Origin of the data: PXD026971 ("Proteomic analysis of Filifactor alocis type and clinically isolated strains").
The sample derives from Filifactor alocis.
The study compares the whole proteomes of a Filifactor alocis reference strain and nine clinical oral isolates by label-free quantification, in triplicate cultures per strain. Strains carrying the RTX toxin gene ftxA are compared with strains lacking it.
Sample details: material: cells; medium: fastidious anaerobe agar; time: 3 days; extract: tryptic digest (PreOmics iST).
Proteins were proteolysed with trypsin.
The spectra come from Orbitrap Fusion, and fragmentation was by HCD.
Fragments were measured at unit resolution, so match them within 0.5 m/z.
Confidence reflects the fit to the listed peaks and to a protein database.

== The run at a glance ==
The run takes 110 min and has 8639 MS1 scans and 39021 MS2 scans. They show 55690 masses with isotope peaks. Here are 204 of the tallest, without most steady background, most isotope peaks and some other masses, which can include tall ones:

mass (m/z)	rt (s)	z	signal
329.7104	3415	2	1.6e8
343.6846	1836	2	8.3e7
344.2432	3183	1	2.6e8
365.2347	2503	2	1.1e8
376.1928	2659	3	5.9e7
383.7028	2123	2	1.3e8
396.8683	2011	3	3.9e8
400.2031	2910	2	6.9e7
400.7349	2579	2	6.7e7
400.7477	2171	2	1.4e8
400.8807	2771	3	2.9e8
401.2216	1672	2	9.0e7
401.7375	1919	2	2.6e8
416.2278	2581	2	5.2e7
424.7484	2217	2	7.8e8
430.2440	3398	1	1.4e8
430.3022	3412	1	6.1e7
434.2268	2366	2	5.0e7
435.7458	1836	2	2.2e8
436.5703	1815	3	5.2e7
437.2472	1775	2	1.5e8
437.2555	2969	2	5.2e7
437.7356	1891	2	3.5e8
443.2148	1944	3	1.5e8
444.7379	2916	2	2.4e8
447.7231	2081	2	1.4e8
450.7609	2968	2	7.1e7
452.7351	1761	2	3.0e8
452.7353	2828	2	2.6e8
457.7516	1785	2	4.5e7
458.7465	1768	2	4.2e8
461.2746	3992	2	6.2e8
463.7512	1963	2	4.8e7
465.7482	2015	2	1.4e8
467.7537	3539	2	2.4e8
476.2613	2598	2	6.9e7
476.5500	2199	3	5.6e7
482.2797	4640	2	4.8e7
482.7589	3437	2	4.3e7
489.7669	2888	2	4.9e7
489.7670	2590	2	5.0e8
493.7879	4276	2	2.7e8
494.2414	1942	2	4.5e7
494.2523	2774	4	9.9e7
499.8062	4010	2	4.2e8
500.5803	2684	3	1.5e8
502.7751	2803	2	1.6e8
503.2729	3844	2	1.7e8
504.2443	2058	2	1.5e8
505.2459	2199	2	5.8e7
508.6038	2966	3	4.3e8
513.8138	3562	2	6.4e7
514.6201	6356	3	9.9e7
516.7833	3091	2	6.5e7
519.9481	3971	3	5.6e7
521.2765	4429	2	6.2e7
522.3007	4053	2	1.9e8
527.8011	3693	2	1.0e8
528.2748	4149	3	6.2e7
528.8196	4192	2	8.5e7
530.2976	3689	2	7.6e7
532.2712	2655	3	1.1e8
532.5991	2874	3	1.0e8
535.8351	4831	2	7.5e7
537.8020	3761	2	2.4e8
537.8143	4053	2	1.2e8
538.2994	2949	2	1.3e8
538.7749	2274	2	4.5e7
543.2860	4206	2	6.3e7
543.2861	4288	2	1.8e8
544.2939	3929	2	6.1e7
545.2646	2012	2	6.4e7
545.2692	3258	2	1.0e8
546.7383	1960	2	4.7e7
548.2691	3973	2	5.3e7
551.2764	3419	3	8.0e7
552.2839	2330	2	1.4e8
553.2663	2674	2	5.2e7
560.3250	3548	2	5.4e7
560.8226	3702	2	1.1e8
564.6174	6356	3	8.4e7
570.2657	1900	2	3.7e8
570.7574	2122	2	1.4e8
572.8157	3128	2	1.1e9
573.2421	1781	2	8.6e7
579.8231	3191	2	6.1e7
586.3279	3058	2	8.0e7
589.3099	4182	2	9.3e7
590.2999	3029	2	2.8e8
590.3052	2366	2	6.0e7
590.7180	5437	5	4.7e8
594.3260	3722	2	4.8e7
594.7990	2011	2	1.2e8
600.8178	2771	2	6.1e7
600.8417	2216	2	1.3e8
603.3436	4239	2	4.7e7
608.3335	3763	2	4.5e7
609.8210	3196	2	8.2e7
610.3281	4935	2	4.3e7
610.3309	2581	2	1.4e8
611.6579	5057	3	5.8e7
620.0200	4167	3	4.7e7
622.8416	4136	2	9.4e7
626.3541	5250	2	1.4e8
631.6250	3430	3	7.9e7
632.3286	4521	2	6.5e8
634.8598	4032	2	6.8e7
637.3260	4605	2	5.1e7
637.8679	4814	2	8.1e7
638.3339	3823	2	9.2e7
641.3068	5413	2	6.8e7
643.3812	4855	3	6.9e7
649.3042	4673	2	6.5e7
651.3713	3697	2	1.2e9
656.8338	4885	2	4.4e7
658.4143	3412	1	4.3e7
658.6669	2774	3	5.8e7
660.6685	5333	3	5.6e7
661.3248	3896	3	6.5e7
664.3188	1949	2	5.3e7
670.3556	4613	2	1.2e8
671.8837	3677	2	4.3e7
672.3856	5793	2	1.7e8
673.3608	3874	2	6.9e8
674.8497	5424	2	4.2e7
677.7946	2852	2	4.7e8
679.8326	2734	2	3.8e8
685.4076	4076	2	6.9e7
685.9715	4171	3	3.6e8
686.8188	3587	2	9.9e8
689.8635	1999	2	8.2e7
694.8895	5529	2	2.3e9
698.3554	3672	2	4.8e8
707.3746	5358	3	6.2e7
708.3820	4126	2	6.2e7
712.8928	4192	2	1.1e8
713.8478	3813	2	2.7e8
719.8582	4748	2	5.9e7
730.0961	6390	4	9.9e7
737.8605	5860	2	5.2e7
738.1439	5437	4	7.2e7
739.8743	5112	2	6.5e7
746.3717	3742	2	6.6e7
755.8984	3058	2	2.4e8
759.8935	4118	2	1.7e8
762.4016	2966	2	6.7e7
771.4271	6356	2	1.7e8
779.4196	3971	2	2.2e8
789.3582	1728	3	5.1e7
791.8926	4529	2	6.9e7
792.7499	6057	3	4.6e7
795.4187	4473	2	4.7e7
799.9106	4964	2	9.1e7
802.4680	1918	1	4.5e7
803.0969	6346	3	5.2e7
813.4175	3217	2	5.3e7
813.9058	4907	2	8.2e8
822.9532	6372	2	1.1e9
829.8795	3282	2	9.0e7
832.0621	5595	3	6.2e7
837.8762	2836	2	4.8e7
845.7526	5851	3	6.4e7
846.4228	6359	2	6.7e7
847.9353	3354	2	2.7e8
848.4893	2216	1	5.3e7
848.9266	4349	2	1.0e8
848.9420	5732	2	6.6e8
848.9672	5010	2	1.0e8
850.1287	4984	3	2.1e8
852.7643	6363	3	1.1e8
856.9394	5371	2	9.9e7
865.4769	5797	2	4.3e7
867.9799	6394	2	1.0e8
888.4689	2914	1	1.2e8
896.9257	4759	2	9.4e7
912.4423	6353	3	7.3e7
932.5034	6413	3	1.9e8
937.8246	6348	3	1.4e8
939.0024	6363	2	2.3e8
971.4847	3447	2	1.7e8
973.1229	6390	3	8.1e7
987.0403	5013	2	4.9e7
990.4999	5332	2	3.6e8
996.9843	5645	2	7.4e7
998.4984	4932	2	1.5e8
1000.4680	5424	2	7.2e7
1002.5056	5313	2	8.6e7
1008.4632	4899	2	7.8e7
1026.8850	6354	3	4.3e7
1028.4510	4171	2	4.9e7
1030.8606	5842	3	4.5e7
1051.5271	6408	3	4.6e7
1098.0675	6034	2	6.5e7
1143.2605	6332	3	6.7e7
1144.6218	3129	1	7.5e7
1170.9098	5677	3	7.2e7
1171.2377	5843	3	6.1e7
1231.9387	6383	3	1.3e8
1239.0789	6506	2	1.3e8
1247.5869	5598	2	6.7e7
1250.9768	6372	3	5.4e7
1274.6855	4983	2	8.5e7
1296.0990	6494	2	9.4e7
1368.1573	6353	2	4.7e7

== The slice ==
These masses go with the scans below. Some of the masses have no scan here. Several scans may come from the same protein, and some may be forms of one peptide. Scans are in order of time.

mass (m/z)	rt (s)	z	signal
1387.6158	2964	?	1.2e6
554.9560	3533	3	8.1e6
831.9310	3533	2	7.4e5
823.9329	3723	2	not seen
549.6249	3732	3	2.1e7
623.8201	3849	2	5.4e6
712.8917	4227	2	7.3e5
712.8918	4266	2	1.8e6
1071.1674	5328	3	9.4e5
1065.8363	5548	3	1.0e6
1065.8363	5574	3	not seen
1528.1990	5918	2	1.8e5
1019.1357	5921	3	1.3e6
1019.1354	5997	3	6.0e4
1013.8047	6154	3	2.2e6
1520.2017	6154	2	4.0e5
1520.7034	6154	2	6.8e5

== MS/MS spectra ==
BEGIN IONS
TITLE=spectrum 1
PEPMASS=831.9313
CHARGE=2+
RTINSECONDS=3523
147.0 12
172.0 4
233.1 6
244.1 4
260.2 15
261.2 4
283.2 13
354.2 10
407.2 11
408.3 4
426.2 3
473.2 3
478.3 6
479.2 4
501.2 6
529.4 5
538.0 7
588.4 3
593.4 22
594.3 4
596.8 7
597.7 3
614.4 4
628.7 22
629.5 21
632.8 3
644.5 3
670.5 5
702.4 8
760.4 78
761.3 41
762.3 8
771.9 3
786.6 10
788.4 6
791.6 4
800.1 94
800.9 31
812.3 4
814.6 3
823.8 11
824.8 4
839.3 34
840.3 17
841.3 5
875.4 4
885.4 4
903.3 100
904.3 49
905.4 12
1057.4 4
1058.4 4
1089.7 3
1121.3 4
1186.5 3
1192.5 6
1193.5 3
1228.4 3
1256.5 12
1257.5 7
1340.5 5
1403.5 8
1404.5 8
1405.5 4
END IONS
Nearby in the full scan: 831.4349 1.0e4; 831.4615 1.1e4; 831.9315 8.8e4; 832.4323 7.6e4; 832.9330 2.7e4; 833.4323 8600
Sequences that fit:
1. M[Oxidation]IREEIDPGQAFIK | 99%
Labelled peaks: 147.0 = y1, 233.1 = a2, 260.2 = y2, 407.2 = y3, 408.3 = y3 iso1, 478.3 = y4, 593.4 = b10^2, 628.7 = b11^2, 760.4 = y7, 761.3 = y7 iso1, 788.4 = b6, 823.8 = prec-17^2, 885.4 = b7-18, 903.3 = b7, 904.3 = b7 iso1, 1057.4 = b9, 1058.4 = b9 iso1, 1256.5 = b11, 1257.5 = b11 iso1, 1403.5 = b12, 1404.5 = b12 iso1

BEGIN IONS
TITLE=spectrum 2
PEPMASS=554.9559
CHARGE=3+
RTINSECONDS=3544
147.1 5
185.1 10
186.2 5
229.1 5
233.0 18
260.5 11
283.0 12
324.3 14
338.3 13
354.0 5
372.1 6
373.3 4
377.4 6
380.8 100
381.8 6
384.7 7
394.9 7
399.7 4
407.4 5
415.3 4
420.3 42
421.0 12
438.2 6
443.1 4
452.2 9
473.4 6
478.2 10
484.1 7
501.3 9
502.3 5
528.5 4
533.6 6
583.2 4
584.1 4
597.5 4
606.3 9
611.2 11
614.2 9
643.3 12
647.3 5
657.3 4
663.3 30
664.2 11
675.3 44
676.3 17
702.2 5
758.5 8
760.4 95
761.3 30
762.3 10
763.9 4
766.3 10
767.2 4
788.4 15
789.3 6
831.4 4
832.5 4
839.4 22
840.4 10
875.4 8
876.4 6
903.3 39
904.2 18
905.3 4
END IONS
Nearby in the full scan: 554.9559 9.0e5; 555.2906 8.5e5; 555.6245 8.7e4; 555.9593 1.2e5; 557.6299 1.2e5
The same neutral mass as scan 1, at another charge and at about the same time. Shared peaks include scan 1's b6, b7, y1, y4 and y7.
Sequences that fit:
1. M[Oxidation]IREEIDPGQAFIK | 99%
Labelled peaks: 147.1 = y1, 233.0 = a2, 338.3 = b5^2, 380.8 = y7^2, 438.2 = y8^2, 452.2 = b7^2, 478.2 = y4, 606.3 = y5, 657.3 = b5-18, 663.3 = y6, 664.2 = y6 iso1, 675.3 = b5, 676.3 = b5 iso1, 758.5 = y13^2, 760.4 = y7, 761.3 = y7 iso1, 788.4 = b6, 789.3 = b6 iso1, 875.4 = y8, 876.4 = y8 iso1, 903.3 = b7, 904.2 = b7 iso1

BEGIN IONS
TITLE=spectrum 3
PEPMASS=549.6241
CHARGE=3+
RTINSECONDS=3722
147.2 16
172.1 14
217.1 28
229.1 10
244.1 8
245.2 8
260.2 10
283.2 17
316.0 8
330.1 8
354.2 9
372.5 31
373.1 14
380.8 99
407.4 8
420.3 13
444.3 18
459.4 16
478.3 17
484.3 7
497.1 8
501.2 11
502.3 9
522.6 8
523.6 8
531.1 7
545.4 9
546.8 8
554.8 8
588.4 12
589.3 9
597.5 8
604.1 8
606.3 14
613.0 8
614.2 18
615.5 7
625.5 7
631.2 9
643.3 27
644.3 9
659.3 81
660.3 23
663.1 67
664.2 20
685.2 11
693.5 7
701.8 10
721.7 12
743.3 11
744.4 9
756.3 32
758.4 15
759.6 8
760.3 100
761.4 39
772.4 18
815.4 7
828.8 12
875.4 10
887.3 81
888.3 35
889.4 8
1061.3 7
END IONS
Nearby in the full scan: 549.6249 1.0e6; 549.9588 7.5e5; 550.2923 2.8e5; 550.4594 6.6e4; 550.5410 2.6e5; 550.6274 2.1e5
Relative to scan 2, the neutral mass is about 16.00 Da lighter. Shared peaks include scan 2's y1, y4, y5, y6, y7, y7^2, y8 and y13^2. Moved by the same mass, divided by the ion's charge: that scan's b5 to 659.3, b5^2 to 330.1, b6 to 772.4, b7 to 887.3, b7^2 to 444.3.
Sequences that fit:
1. MIREEIDPGQAFIK | 99%
Labelled peaks: 147.2 = y1, 217.1 = a2, 245.2 = b2, 260.2 = y2, 330.1 = b5^2, 373.1 = a3, 380.8 = y7^2, 407.4 = y3, 444.3 = b7^2, 478.3 = y4, 588.4 = y5-18, 606.3 = y5, 659.3 = b5, 660.3 = b5 iso1, 663.1 = y6, 664.2 = y6 iso1, 701.8 = y12^2, 758.4 = y13^2, 760.3 = y7, 761.4 = y7 iso1, 772.4 = b6, 875.4 = y8, 887.3 = b7, 888.3 = b7 iso1

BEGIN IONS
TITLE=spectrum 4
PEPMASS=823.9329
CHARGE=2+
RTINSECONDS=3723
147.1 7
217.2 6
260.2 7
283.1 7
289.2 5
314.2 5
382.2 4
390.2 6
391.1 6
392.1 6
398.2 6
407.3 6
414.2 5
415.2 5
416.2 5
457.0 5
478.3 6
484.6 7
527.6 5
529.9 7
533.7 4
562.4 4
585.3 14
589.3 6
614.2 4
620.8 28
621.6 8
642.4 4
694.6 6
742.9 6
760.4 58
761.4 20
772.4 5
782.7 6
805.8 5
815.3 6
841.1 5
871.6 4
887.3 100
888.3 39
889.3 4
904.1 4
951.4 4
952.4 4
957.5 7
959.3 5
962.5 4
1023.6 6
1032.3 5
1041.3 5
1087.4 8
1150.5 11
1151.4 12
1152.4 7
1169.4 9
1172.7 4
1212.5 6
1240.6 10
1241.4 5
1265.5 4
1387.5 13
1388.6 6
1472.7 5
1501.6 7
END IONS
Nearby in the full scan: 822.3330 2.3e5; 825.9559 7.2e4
The same neutral mass as scan 3, in a different charge state and at about the same time. Recurring here: scan 3's b6, b7, y1, y2, y3, y4 and y7.
Sequences that fit:
1. MIREEIDPGQAFIK | 99%
Labelled peaks: 147.1 = y1, 217.2 = a2, 260.2 = y2, 390.2 = y3-17, 407.3 = y3, 478.3 = y4, 585.3 = b10^2, 589.3 = y5-17, 620.8 = b11^2, 760.4 = y7, 761.4 = y7 iso1, 772.4 = b6, 887.3 = b7, 888.3 = b7 iso1, 1023.6 = b9-18, 1041.3 = b9, 1151.4 = b10-18, 1169.4 = b10, 1212.5 = a11, 1240.6 = b11, 1241.4 = b11 iso1, 1387.5 = b12, 1388.6 = b12 iso1

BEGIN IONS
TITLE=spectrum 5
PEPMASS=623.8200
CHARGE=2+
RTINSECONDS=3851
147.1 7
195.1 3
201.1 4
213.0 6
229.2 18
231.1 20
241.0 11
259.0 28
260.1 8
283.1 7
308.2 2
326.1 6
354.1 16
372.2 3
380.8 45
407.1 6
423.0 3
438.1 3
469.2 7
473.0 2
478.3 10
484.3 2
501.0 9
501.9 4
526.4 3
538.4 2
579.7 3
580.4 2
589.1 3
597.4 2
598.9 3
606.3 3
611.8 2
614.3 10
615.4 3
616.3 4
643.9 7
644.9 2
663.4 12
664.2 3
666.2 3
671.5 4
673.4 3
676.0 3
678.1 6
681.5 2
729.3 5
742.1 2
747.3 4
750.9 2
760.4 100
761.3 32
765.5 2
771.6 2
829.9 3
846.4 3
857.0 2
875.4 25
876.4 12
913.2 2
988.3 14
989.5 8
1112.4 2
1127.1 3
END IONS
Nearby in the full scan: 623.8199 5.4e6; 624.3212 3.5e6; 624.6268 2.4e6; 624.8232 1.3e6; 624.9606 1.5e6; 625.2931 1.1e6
Compared with scan 3, the neutral mass is about 400.23 Da lighter. Recurring here: that scan's y1, y3, y4, y5, y6, y7, y7^2 and y8. Shifted by that mass: scan 3's b5 to 259.0 (b2 here), b6 to 372.2 (b3 here).
Sequences that fit:
1. EEIDPGQAFIK | 99%
Labelled peaks: 147.1 = y1, 231.1 = a2, 241.0 = b2-18, 259.0 = b2, 354.1 = b3-18, 372.2 = b3, 380.8 = y7^2, 407.1 = y3, 469.2 = b4-18, 478.3 = y4, 606.3 = y5, 663.4 = y6, 664.2 = y6 iso1, 760.4 = y7, 761.3 = y7 iso1, 875.4 = y8, 876.4 = y8 iso1, 988.3 = y9, 989.5 = y9 iso1

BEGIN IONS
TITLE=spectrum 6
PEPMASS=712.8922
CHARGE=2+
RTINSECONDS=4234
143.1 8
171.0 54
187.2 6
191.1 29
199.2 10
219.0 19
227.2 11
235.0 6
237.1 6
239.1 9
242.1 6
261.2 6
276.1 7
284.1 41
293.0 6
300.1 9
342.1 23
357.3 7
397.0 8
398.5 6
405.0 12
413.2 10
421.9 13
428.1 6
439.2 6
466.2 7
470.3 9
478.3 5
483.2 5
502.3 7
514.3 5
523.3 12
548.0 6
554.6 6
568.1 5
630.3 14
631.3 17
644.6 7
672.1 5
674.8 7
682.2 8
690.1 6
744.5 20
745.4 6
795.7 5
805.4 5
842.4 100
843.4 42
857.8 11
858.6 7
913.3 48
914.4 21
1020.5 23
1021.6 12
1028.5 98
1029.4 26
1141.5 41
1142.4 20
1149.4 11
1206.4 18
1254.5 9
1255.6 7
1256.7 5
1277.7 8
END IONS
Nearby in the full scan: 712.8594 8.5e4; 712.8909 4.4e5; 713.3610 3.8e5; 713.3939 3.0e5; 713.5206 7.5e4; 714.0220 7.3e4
Sequences that fit:
1. AVLLDAPDENVIR | 99%
Labelled peaks: 143.1 = a2, 171.0 = b2, 284.1 = b3, 421.9 = y7^2, 483.2 = y4-18, 630.3 = y5, 842.4 = y7, 843.4 = y7 iso1, 913.3 = y8, 914.4 = y8 iso1, 1020.5 = b10-18, 1021.6 = b10-18 iso1, 1028.5 = y9, 1029.4 = y9 iso1, 1141.5 = y10, 1142.4 = y10 iso1, 1254.5 = y11, 1255.6 = y11 iso1

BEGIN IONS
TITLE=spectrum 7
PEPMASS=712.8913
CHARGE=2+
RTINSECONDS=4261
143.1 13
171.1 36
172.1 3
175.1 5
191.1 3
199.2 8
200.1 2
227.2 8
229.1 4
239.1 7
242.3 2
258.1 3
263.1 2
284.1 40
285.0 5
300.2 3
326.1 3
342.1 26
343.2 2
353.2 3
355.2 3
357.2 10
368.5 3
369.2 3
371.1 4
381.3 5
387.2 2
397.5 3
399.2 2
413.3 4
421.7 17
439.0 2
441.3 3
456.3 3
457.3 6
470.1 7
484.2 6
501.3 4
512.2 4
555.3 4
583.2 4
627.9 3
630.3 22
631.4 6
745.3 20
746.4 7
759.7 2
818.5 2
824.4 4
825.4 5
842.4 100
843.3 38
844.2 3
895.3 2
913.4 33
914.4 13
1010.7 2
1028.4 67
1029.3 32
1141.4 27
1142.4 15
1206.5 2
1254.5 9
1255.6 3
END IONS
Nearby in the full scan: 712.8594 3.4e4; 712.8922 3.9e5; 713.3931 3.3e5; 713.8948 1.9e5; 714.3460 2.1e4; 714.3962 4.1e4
Same precursor as scan 6 and at about the same time. The peaks in common include that scan's b3, y5, y7, y7^2, y8, y9, y10 and y11.
Sequences that fit:
1. AVLLDAPDENVIR | 99%
Labelled peaks: 143.1 = a2, 171.1 = b2, 175.1 = y1, 284.1 = b3, 387.2 = y3, 421.7 = y7^2, 457.3 = y8^2, 501.3 = y4, 512.2 = b5, 555.3 = a6, 583.2 = b6, 627.9 = y11^2, 630.3 = y5, 631.4 = y5 iso1, 745.3 = y6, 746.4 = y6 iso1, 824.4 = y7-18, 825.4 = y7-17, 842.4 = y7, 843.3 = y7 iso1, 895.3 = y8-18, 913.4 = y8, 914.4 = y8 iso1, 1028.4 = y9, 1029.3 = y9 iso1, 1141.4 = y10, 1142.4 = y10 iso1, 1254.5 = y11, 1255.6 = y11 iso1

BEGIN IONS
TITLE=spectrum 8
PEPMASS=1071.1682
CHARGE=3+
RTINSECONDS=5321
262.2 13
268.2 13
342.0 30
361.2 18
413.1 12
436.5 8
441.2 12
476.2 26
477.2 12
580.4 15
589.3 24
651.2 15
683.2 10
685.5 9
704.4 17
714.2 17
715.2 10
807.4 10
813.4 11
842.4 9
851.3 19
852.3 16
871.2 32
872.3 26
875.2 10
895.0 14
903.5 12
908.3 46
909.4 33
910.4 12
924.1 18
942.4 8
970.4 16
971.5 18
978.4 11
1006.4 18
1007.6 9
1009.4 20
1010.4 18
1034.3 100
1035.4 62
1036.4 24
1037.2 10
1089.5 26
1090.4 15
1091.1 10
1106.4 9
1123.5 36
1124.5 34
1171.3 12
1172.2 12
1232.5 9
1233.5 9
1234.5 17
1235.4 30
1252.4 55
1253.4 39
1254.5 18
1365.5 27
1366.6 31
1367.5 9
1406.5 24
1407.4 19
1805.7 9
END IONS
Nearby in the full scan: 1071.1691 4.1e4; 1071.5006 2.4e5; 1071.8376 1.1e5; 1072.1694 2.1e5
Sequences that fit:
1. RM[Oxidation]YLAGYYPTSSPEDVIENTGFDIDVSR | 99%
Labelled peaks: 262.2 = y2, 361.2 = y3, 476.2 = y4, 589.3 = y5, 651.2 = b5, 683.2 = y12^2, 851.3 = y7, 871.2 = b7, 903.5 = y16^2, 908.3 = y8, 909.4 = y8 iso1, 924.1 = b16^2, 971.5 = b17-18^2, 1006.4 = a8, 1009.4 = y9, 1034.3 = b8, 1035.4 = b8 iso1, 1089.5 = y20^2, 1106.4 = y10-17, 1123.5 = y10, 1171.3 = y21^2, 1232.5 = b10, 1234.5 = y11-18, 1235.4 = y11-17, 1252.4 = y11, 1253.4 = y11 iso1, 1365.5 = y12, 1406.5 = b12, 1407.4 = b12 iso1, 1805.7 = y16

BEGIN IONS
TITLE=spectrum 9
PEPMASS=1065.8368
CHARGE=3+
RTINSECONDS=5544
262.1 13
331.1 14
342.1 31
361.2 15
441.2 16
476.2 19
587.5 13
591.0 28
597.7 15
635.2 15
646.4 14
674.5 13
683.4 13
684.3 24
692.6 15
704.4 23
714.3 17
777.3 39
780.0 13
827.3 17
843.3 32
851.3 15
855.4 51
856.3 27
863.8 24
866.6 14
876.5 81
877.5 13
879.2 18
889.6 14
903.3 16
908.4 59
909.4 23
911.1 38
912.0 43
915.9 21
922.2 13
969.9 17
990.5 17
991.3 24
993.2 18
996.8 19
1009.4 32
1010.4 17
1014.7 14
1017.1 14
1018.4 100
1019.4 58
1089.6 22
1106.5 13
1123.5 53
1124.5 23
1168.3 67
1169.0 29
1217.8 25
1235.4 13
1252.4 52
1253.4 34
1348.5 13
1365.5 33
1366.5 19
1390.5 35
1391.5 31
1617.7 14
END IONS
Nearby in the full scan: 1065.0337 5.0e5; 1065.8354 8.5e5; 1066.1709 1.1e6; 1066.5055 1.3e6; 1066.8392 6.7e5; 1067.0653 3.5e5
Relative to scan 8, this peptide measures about 15.99 Da lighter. Recurring here: that scan's y7, y8, y9, y10, y12, y12^2, y16^2 and y20^2. Moved by the same mass, divided by the ion's charge: scan 8's b5 to 635.2, b7 to 855.4, b8 to 1018.4, b12 to 1390.5, b16^2 to 915.9.
Sequences that fit:
1. RMYLAGYYPTSSPEDVIENTGFDIDVSR | 99%
Labelled peaks: 262.1 = y2, 361.2 = y3, 476.2 = y4, 635.2 = b5, 683.4 = y12^2, 827.3 = a7, 851.3 = y7, 855.4 = b7, 856.3 = b7 iso1, 866.6 = b15^2, 903.3 = y16^2, 908.4 = y8, 909.4 = y8 iso1, 915.9 = b16^2, 990.5 = y18^2, 991.3 = y9-18, 1009.4 = y9, 1010.4 = y9 iso1, 1018.4 = b8, 1019.4 = b8 iso1, 1089.6 = y20^2, 1106.5 = y10-17, 1123.5 = y10, 1124.5 = y10 iso1, 1252.4 = y11 or y22^2, 1348.5 = y12-17, 1365.5 = y12, 1366.5 = y12 iso1, 1390.5 = b12, 1391.5 = b12 iso1

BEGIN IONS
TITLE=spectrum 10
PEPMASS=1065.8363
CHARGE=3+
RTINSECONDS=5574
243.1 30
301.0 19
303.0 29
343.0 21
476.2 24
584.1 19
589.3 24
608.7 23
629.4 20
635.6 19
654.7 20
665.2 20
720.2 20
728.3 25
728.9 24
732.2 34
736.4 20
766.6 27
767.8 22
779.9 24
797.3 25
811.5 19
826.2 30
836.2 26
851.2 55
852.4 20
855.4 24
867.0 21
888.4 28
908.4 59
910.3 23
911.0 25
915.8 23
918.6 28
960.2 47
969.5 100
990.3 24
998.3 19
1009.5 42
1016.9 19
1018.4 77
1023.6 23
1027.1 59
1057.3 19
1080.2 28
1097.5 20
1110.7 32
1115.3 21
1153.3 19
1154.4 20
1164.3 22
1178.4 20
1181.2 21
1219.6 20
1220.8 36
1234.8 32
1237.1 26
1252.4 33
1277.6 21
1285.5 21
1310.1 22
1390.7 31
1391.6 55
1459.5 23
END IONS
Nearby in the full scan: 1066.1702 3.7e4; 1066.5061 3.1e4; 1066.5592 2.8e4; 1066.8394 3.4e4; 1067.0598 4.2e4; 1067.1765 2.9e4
Same precursor as scan 9. Shared peaks include scan 9's b7, b8, b12, b16^2, y4, y7, y8 and y9.
Sequences that fit:
1. RMYLAGYYPTSSPEDVIENTGFDIDVSR | 90%
Labelled peaks: 476.2 = y4, 589.3 = y5, 608.7 = b10^2, 851.2 = y7, 852.4 = y7 iso1, 855.4 = b7, 908.4 = y8, 915.8 = b16^2, 1009.5 = y9, 1018.4 = b8, 1097.5 = b9-18, 1115.3 = b9, 1252.4 = y11 or y22^2, 1285.5 = b11-18, 1390.7 = b12

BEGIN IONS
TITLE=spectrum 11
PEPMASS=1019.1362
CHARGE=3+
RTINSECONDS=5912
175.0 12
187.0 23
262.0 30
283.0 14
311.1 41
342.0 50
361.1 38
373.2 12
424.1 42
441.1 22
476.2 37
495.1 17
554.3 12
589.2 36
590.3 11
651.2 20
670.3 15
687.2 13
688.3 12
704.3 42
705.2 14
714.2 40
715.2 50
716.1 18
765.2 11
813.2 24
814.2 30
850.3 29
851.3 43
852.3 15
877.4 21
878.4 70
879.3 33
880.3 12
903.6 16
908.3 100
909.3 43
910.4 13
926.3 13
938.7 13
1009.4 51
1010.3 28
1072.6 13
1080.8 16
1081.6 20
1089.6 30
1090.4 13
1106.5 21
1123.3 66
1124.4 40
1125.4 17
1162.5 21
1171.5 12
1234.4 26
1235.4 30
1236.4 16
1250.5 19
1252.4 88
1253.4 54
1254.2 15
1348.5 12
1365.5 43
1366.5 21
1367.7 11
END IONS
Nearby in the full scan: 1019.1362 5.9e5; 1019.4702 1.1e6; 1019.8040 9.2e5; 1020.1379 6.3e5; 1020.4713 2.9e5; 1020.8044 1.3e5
Relative to scan 8, the neutral mass is about 156.10 Da lighter. Recurring here: scan 8's y7, y8, y9, y10, y12, y16^2, y20^2 and y21^2. Moved by the same mass: that scan's b5 to 495.1 (b4 here), b7 to 715.2 (b6 here), b8 to 878.4 (b7 here), b12 to 1250.5 (b11 here).
Sequences that fit:
1. M[Oxidation]YLAGYYPTSSPEDVIENTGFDIDVSR | 99%
Labelled peaks: 175.0 = y1, 262.0 = y2, 283.0 = a2, 311.1 = b2, 361.1 = y3, 424.1 = b3, 476.2 = y4, 495.1 = b4, 589.2 = y5, 590.3 = y5 iso1, 687.2 = y6-17 or a6, 704.3 = y6, 705.2 = y6 iso1, 715.2 = b6, 716.1 = b6 iso1, 850.3 = a7, 851.3 = y7, 852.3 = y7 iso1, 878.4 = b7, 879.3 = b7 iso1, 903.6 = y16^2, 908.3 = y8, 909.3 = y8 iso1, 1009.4 = y9, 1010.3 = y9 iso1, 1089.6 = y20^2, 1106.5 = y10-17, 1123.3 = y10, 1124.4 = y10 iso1, 1171.5 = y21^2, 1234.4 = b22^2 or y11-18, 1235.4 = y11-17, 1236.4 = y11-17 iso1, 1250.5 = b11, 1252.4 = y11 or y22^2, 1348.5 = y12-17 or b24^2, 1365.5 = y12, 1366.5 = y12 iso1

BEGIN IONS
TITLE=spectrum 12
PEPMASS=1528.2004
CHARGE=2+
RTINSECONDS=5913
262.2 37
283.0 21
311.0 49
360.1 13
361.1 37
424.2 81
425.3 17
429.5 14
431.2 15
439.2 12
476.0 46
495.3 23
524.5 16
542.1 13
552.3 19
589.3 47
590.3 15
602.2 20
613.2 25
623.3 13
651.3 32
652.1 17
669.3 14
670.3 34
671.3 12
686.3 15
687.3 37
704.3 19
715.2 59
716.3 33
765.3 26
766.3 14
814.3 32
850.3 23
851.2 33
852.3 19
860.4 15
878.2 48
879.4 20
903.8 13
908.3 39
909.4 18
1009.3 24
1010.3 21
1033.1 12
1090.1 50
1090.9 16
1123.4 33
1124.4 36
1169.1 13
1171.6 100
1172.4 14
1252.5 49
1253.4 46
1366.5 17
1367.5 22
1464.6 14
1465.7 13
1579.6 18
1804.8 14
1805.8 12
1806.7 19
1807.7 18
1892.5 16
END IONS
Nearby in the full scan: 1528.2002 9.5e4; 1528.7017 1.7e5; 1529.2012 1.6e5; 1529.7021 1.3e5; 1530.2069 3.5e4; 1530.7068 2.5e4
Same neutral mass as scan 11, at another charge and at about the same time. The peaks in common include that scan's y4, y5, y6, y7, y8, y9, y10 and y16^2.
Sequences that fit:
1. M[Oxidation]YLAGYYPTSSPEDVIENTGFDIDVSR | 99%
Labelled peaks: 262.2 = y2, 283.0 = a2, 311.0 = b2, 361.1 = y3, 424.2 = b3, 425.3 = b3 iso1, 476.0 = y4, 552.3 = b5, 589.3 = y5, 590.3 = y5 iso1, 686.3 = y6-18, 687.3 = a6 or y6-17, 704.3 = y6, 715.2 = b6, 716.3 = b6 iso1, 850.3 = a7, 851.2 = y7, 852.3 = y7 iso1, 878.2 = b7, 879.4 = b7 iso1, 903.8 = y16^2, 908.3 = y8, 909.4 = y8 iso1, 1009.3 = y9, 1123.4 = y10, 1252.5 = y11, 1253.4 = y11 iso1, 1464.6 = y13, 1465.7 = y13 iso1, 1579.6 = y14, 1805.8 = y16

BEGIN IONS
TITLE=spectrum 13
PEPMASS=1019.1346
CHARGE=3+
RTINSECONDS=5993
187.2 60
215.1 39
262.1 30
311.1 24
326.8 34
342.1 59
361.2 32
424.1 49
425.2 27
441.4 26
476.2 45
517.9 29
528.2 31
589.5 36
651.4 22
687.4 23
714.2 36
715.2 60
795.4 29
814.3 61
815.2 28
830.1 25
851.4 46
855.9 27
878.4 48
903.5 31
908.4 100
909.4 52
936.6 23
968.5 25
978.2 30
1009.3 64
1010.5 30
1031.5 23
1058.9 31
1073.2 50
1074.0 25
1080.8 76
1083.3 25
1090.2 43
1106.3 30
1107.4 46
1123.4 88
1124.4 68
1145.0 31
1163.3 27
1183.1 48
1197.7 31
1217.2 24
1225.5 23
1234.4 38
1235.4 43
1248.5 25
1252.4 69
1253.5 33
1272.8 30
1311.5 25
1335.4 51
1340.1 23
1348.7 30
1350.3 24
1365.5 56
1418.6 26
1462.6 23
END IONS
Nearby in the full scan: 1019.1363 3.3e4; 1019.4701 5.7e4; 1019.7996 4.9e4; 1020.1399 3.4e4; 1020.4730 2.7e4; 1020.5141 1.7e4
Same neutral mass as scan 12, at another charge. The peaks in common include scan 12's y2, y3, y4, y7, y8, y9, y10 and y16^2.
Sequences that fit:
1. M[Oxidation]YLAGYYPTSSPEDVIENTGFDIDVSR | 99%
Labelled peaks: 262.1 = y2, 311.1 = b2, 361.2 = y3, 424.1 = b3, 476.2 = y4, 715.2 = b6, 851.4 = y7, 878.4 = b7, 903.5 = y16^2, 908.4 = y8, 909.4 = y8 iso1, 1009.3 = y9, 1010.5 = y9 iso1, 1123.4 = y10, 1124.4 = y10 iso1, 1163.3 = b10, 1252.4 = y11 or y22^2, 1365.5 = y12

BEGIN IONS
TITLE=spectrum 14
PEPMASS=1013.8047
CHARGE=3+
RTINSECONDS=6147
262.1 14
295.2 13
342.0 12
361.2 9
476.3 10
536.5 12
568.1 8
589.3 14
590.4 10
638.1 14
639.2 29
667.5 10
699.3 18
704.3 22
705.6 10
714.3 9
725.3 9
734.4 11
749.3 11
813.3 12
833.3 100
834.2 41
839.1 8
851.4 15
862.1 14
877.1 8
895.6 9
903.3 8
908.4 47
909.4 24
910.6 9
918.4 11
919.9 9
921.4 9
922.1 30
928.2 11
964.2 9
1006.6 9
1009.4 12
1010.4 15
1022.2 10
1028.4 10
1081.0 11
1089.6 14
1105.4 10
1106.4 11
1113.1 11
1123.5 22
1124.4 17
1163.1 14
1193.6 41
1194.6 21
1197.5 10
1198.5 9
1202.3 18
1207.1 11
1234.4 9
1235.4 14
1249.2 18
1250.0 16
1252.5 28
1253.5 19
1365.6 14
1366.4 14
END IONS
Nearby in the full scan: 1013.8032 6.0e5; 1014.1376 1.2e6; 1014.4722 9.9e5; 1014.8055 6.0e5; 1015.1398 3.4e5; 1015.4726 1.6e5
Relative to scan 13, this peptide measures about 15.99 Da lighter. Recurring here: scan 13's y3, y4, y7, y8, y9, y10, y12 and y16^2. Shifted by that mass: that scan's b6 to 699.3.
Sequences that fit:
1. MYLAGYYPTSSPEDVIENTGFDIDVSR | 99%
Labelled peaks: 262.1 = y2, 295.2 = y5^2 or b2, 361.2 = y3, 476.3 = y4, 589.3 = y5, 699.3 = b6, 704.3 = y6, 833.3 = y7-18, 834.2 = y7-18 iso1, 851.4 = y7, 903.3 = y16^2, 908.4 = y8, 909.4 = y8 iso1, 1009.4 = y9, 1089.6 = y20^2, 1105.4 = y10-18, 1106.4 = y10-17, 1123.5 = y10, 1124.4 = y10 iso1, 1234.4 = b11, 1252.5 = y11, 1253.5 = y11 iso1, 1365.6 = y12, 1366.4 = y12 iso1

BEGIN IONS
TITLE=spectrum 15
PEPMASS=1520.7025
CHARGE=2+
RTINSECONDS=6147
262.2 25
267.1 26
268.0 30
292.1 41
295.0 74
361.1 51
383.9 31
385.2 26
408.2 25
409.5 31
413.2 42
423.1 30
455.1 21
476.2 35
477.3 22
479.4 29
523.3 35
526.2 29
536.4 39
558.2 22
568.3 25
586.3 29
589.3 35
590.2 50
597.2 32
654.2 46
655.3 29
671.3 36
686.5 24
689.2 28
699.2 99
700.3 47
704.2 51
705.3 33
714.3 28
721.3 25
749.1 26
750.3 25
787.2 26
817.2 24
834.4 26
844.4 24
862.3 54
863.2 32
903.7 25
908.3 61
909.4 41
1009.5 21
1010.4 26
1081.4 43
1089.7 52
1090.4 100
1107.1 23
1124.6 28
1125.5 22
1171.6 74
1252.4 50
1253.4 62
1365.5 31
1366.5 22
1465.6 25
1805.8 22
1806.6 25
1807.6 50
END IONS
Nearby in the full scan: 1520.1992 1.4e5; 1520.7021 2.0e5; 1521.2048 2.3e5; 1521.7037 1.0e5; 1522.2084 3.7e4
Sequences that fit:
1. MYLAGYYPTSSPEDVIENTGFDIDVSR picked at isotope +1 | 60%
2. MYLAGYYPTSSPEDVIEN[Deamidated]TGFDIDVSR | 40%
Labelled peaks, taking the likeliest candidate: 262.2 = y2, 267.1 = a2, 295.0 = b2, 361.1 = y3, 408.2 = b3, 476.2 = y4, 536.4 = b5, 589.3 = y5, 699.2 = b6, 700.3 = b6 iso1, 704.2 = y6, 834.4 = a7 or y7-17, 844.4 = b7-18, 862.3 = b7, 863.2 = b7 iso1, 908.3 = y8, 909.4 = y8 iso1, 1009.5 = y9, 1089.7 = y20^2, 1252.4 = y11, 1365.5 = y12, 1366.5 = y12 iso1, 1805.8 = y16, 1806.6 = y16 iso1

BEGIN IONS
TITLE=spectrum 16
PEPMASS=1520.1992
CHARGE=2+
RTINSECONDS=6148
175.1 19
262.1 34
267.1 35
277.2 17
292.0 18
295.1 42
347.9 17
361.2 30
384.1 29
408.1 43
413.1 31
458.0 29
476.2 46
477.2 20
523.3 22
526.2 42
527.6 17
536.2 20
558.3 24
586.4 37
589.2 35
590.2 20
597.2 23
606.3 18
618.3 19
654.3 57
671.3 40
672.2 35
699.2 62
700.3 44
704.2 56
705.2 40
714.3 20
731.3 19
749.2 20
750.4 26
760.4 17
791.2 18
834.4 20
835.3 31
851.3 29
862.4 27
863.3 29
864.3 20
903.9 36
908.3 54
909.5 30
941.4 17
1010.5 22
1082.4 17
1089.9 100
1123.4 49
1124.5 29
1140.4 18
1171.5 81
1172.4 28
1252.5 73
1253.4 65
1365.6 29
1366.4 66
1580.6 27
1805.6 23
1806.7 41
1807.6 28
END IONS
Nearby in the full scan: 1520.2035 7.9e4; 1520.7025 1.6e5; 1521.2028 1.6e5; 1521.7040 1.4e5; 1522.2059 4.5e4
The same neutral mass as scan 14, in a different charge state and at about the same time. Shared peaks include scan 14's y5, y6, y7, y8, y10, y11, y12 and y20^2.
Sequences that fit:
1. MYLAGYYPTSSPEDVIENTGFDIDVSR | 99%
Labelled peaks: 175.1 = y1, 262.1 = y2, 267.1 = a2, 295.1 = b2, 361.2 = y3, 408.1 = b3, 476.2 = y4, 536.2 = b5, 589.2 = y5, 699.2 = b6, 704.2 = y6, 834.4 = y7-17 or a7, 851.3 = y7, 862.4 = b7, 903.9 = y16^2, 908.3 = y8, 909.5 = y8 iso1, 941.4 = b8-18, 1089.9 = y20^2, 1123.4 = y10, 1124.5 = y10 iso1, 1171.5 = y21^2, 1252.5 = y11, 1253.4 = y11 iso1, 1365.6 = y12, 1805.6 = y16

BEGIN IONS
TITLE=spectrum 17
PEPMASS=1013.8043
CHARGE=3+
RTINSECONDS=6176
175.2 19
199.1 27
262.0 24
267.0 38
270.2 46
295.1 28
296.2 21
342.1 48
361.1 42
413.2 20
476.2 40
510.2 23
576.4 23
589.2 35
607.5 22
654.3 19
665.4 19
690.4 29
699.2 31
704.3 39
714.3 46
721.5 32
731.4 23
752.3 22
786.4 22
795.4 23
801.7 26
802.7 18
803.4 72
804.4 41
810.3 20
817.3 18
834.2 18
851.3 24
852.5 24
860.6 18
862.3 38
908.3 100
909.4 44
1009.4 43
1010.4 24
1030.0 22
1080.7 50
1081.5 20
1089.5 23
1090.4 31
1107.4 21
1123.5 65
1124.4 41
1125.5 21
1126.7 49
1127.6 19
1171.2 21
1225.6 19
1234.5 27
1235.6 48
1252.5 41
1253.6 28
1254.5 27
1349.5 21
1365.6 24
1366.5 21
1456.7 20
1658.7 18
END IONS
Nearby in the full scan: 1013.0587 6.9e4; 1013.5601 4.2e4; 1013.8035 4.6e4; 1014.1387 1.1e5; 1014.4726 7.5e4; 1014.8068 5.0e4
Same precursor as scan 14 and at about the same time. The peaks in common include scan 14's y6, y7, y8, y9, y10, y11, y12 and y20^2.
Sequences that fit:
1. MYLAGYYPTSSPEDVIENTGFDIDVSR | 99%
Labelled peaks: 175.2 = y1, 262.0 = y2, 267.0 = a2, 295.1 = b2, 361.1 = y3, 476.2 = y4, 589.2 = y5, 699.2 = b6, 704.3 = y6, 851.3 = y7, 862.3 = b7, 908.3 = y8, 909.4 = y8 iso1, 1009.4 = y9, 1010.4 = y9 iso1, 1089.5 = y20^2, 1123.5 = y10, 1124.4 = y10 iso1, 1171.2 = y21^2, 1234.5 = b11, 1252.5 = y11, 1253.6 = y11 iso1, 1365.6 = y12, 1366.5 = y12 iso1

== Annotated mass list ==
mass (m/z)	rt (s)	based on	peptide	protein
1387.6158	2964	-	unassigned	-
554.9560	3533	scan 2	M[Oxidation]IREEIDPGQAFIK	gctB
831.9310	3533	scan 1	M[Oxidation]IREEIDPGQAFIK	gctB
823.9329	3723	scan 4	MIREEIDPGQAFIK	gctB
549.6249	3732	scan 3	MIREEIDPGQAFIK	gctB
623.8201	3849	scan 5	EEIDPGQAFIK	gctB
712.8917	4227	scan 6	AVLLDAPDENVIR	gctB
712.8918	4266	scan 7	AVLLDAPDENVIR	gctB
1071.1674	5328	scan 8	RM[Oxidation]YLAGYYPTSSPEDVIENTGFDIDVSR	gctB
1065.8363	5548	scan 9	RMYLAGYYPTSSPEDVIENTGFDIDVSR	gctB
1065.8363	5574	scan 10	RMYLAGYYPTSSPEDVIENTGFDIDVSR	gctB
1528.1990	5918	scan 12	M[Oxidation]YLAGYYPTSSPEDVIENTGFDIDVSR	gctB
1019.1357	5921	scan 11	M[Oxidation]YLAGYYPTSSPEDVIENTGFDIDVSR	gctB
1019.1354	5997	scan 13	M[Oxidation]YLAGYYPTSSPEDVIENTGFDIDVSR	gctB
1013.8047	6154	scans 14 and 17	MYLAGYYPTSSPEDVIENTGFDIDVSR	gctB
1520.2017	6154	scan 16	MYLAGYYPTSSPEDVIENTGFDIDVSR	gctB
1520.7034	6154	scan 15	MYLAGYYPTSSPEDVIENTGFDIDVSR picked at isotope +1 (uncertain)	gctB

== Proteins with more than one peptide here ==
- Scans 1, 2, 3, 4, 5, 6, 7, 8, 9, 10, 11, 12, 13, 14, 15, 16 and 17: 5 peptides of Glutaconate CoA-transferase subunit B (gctB, D6GTN2). These scans cover residues 206-260 of its 265 residues.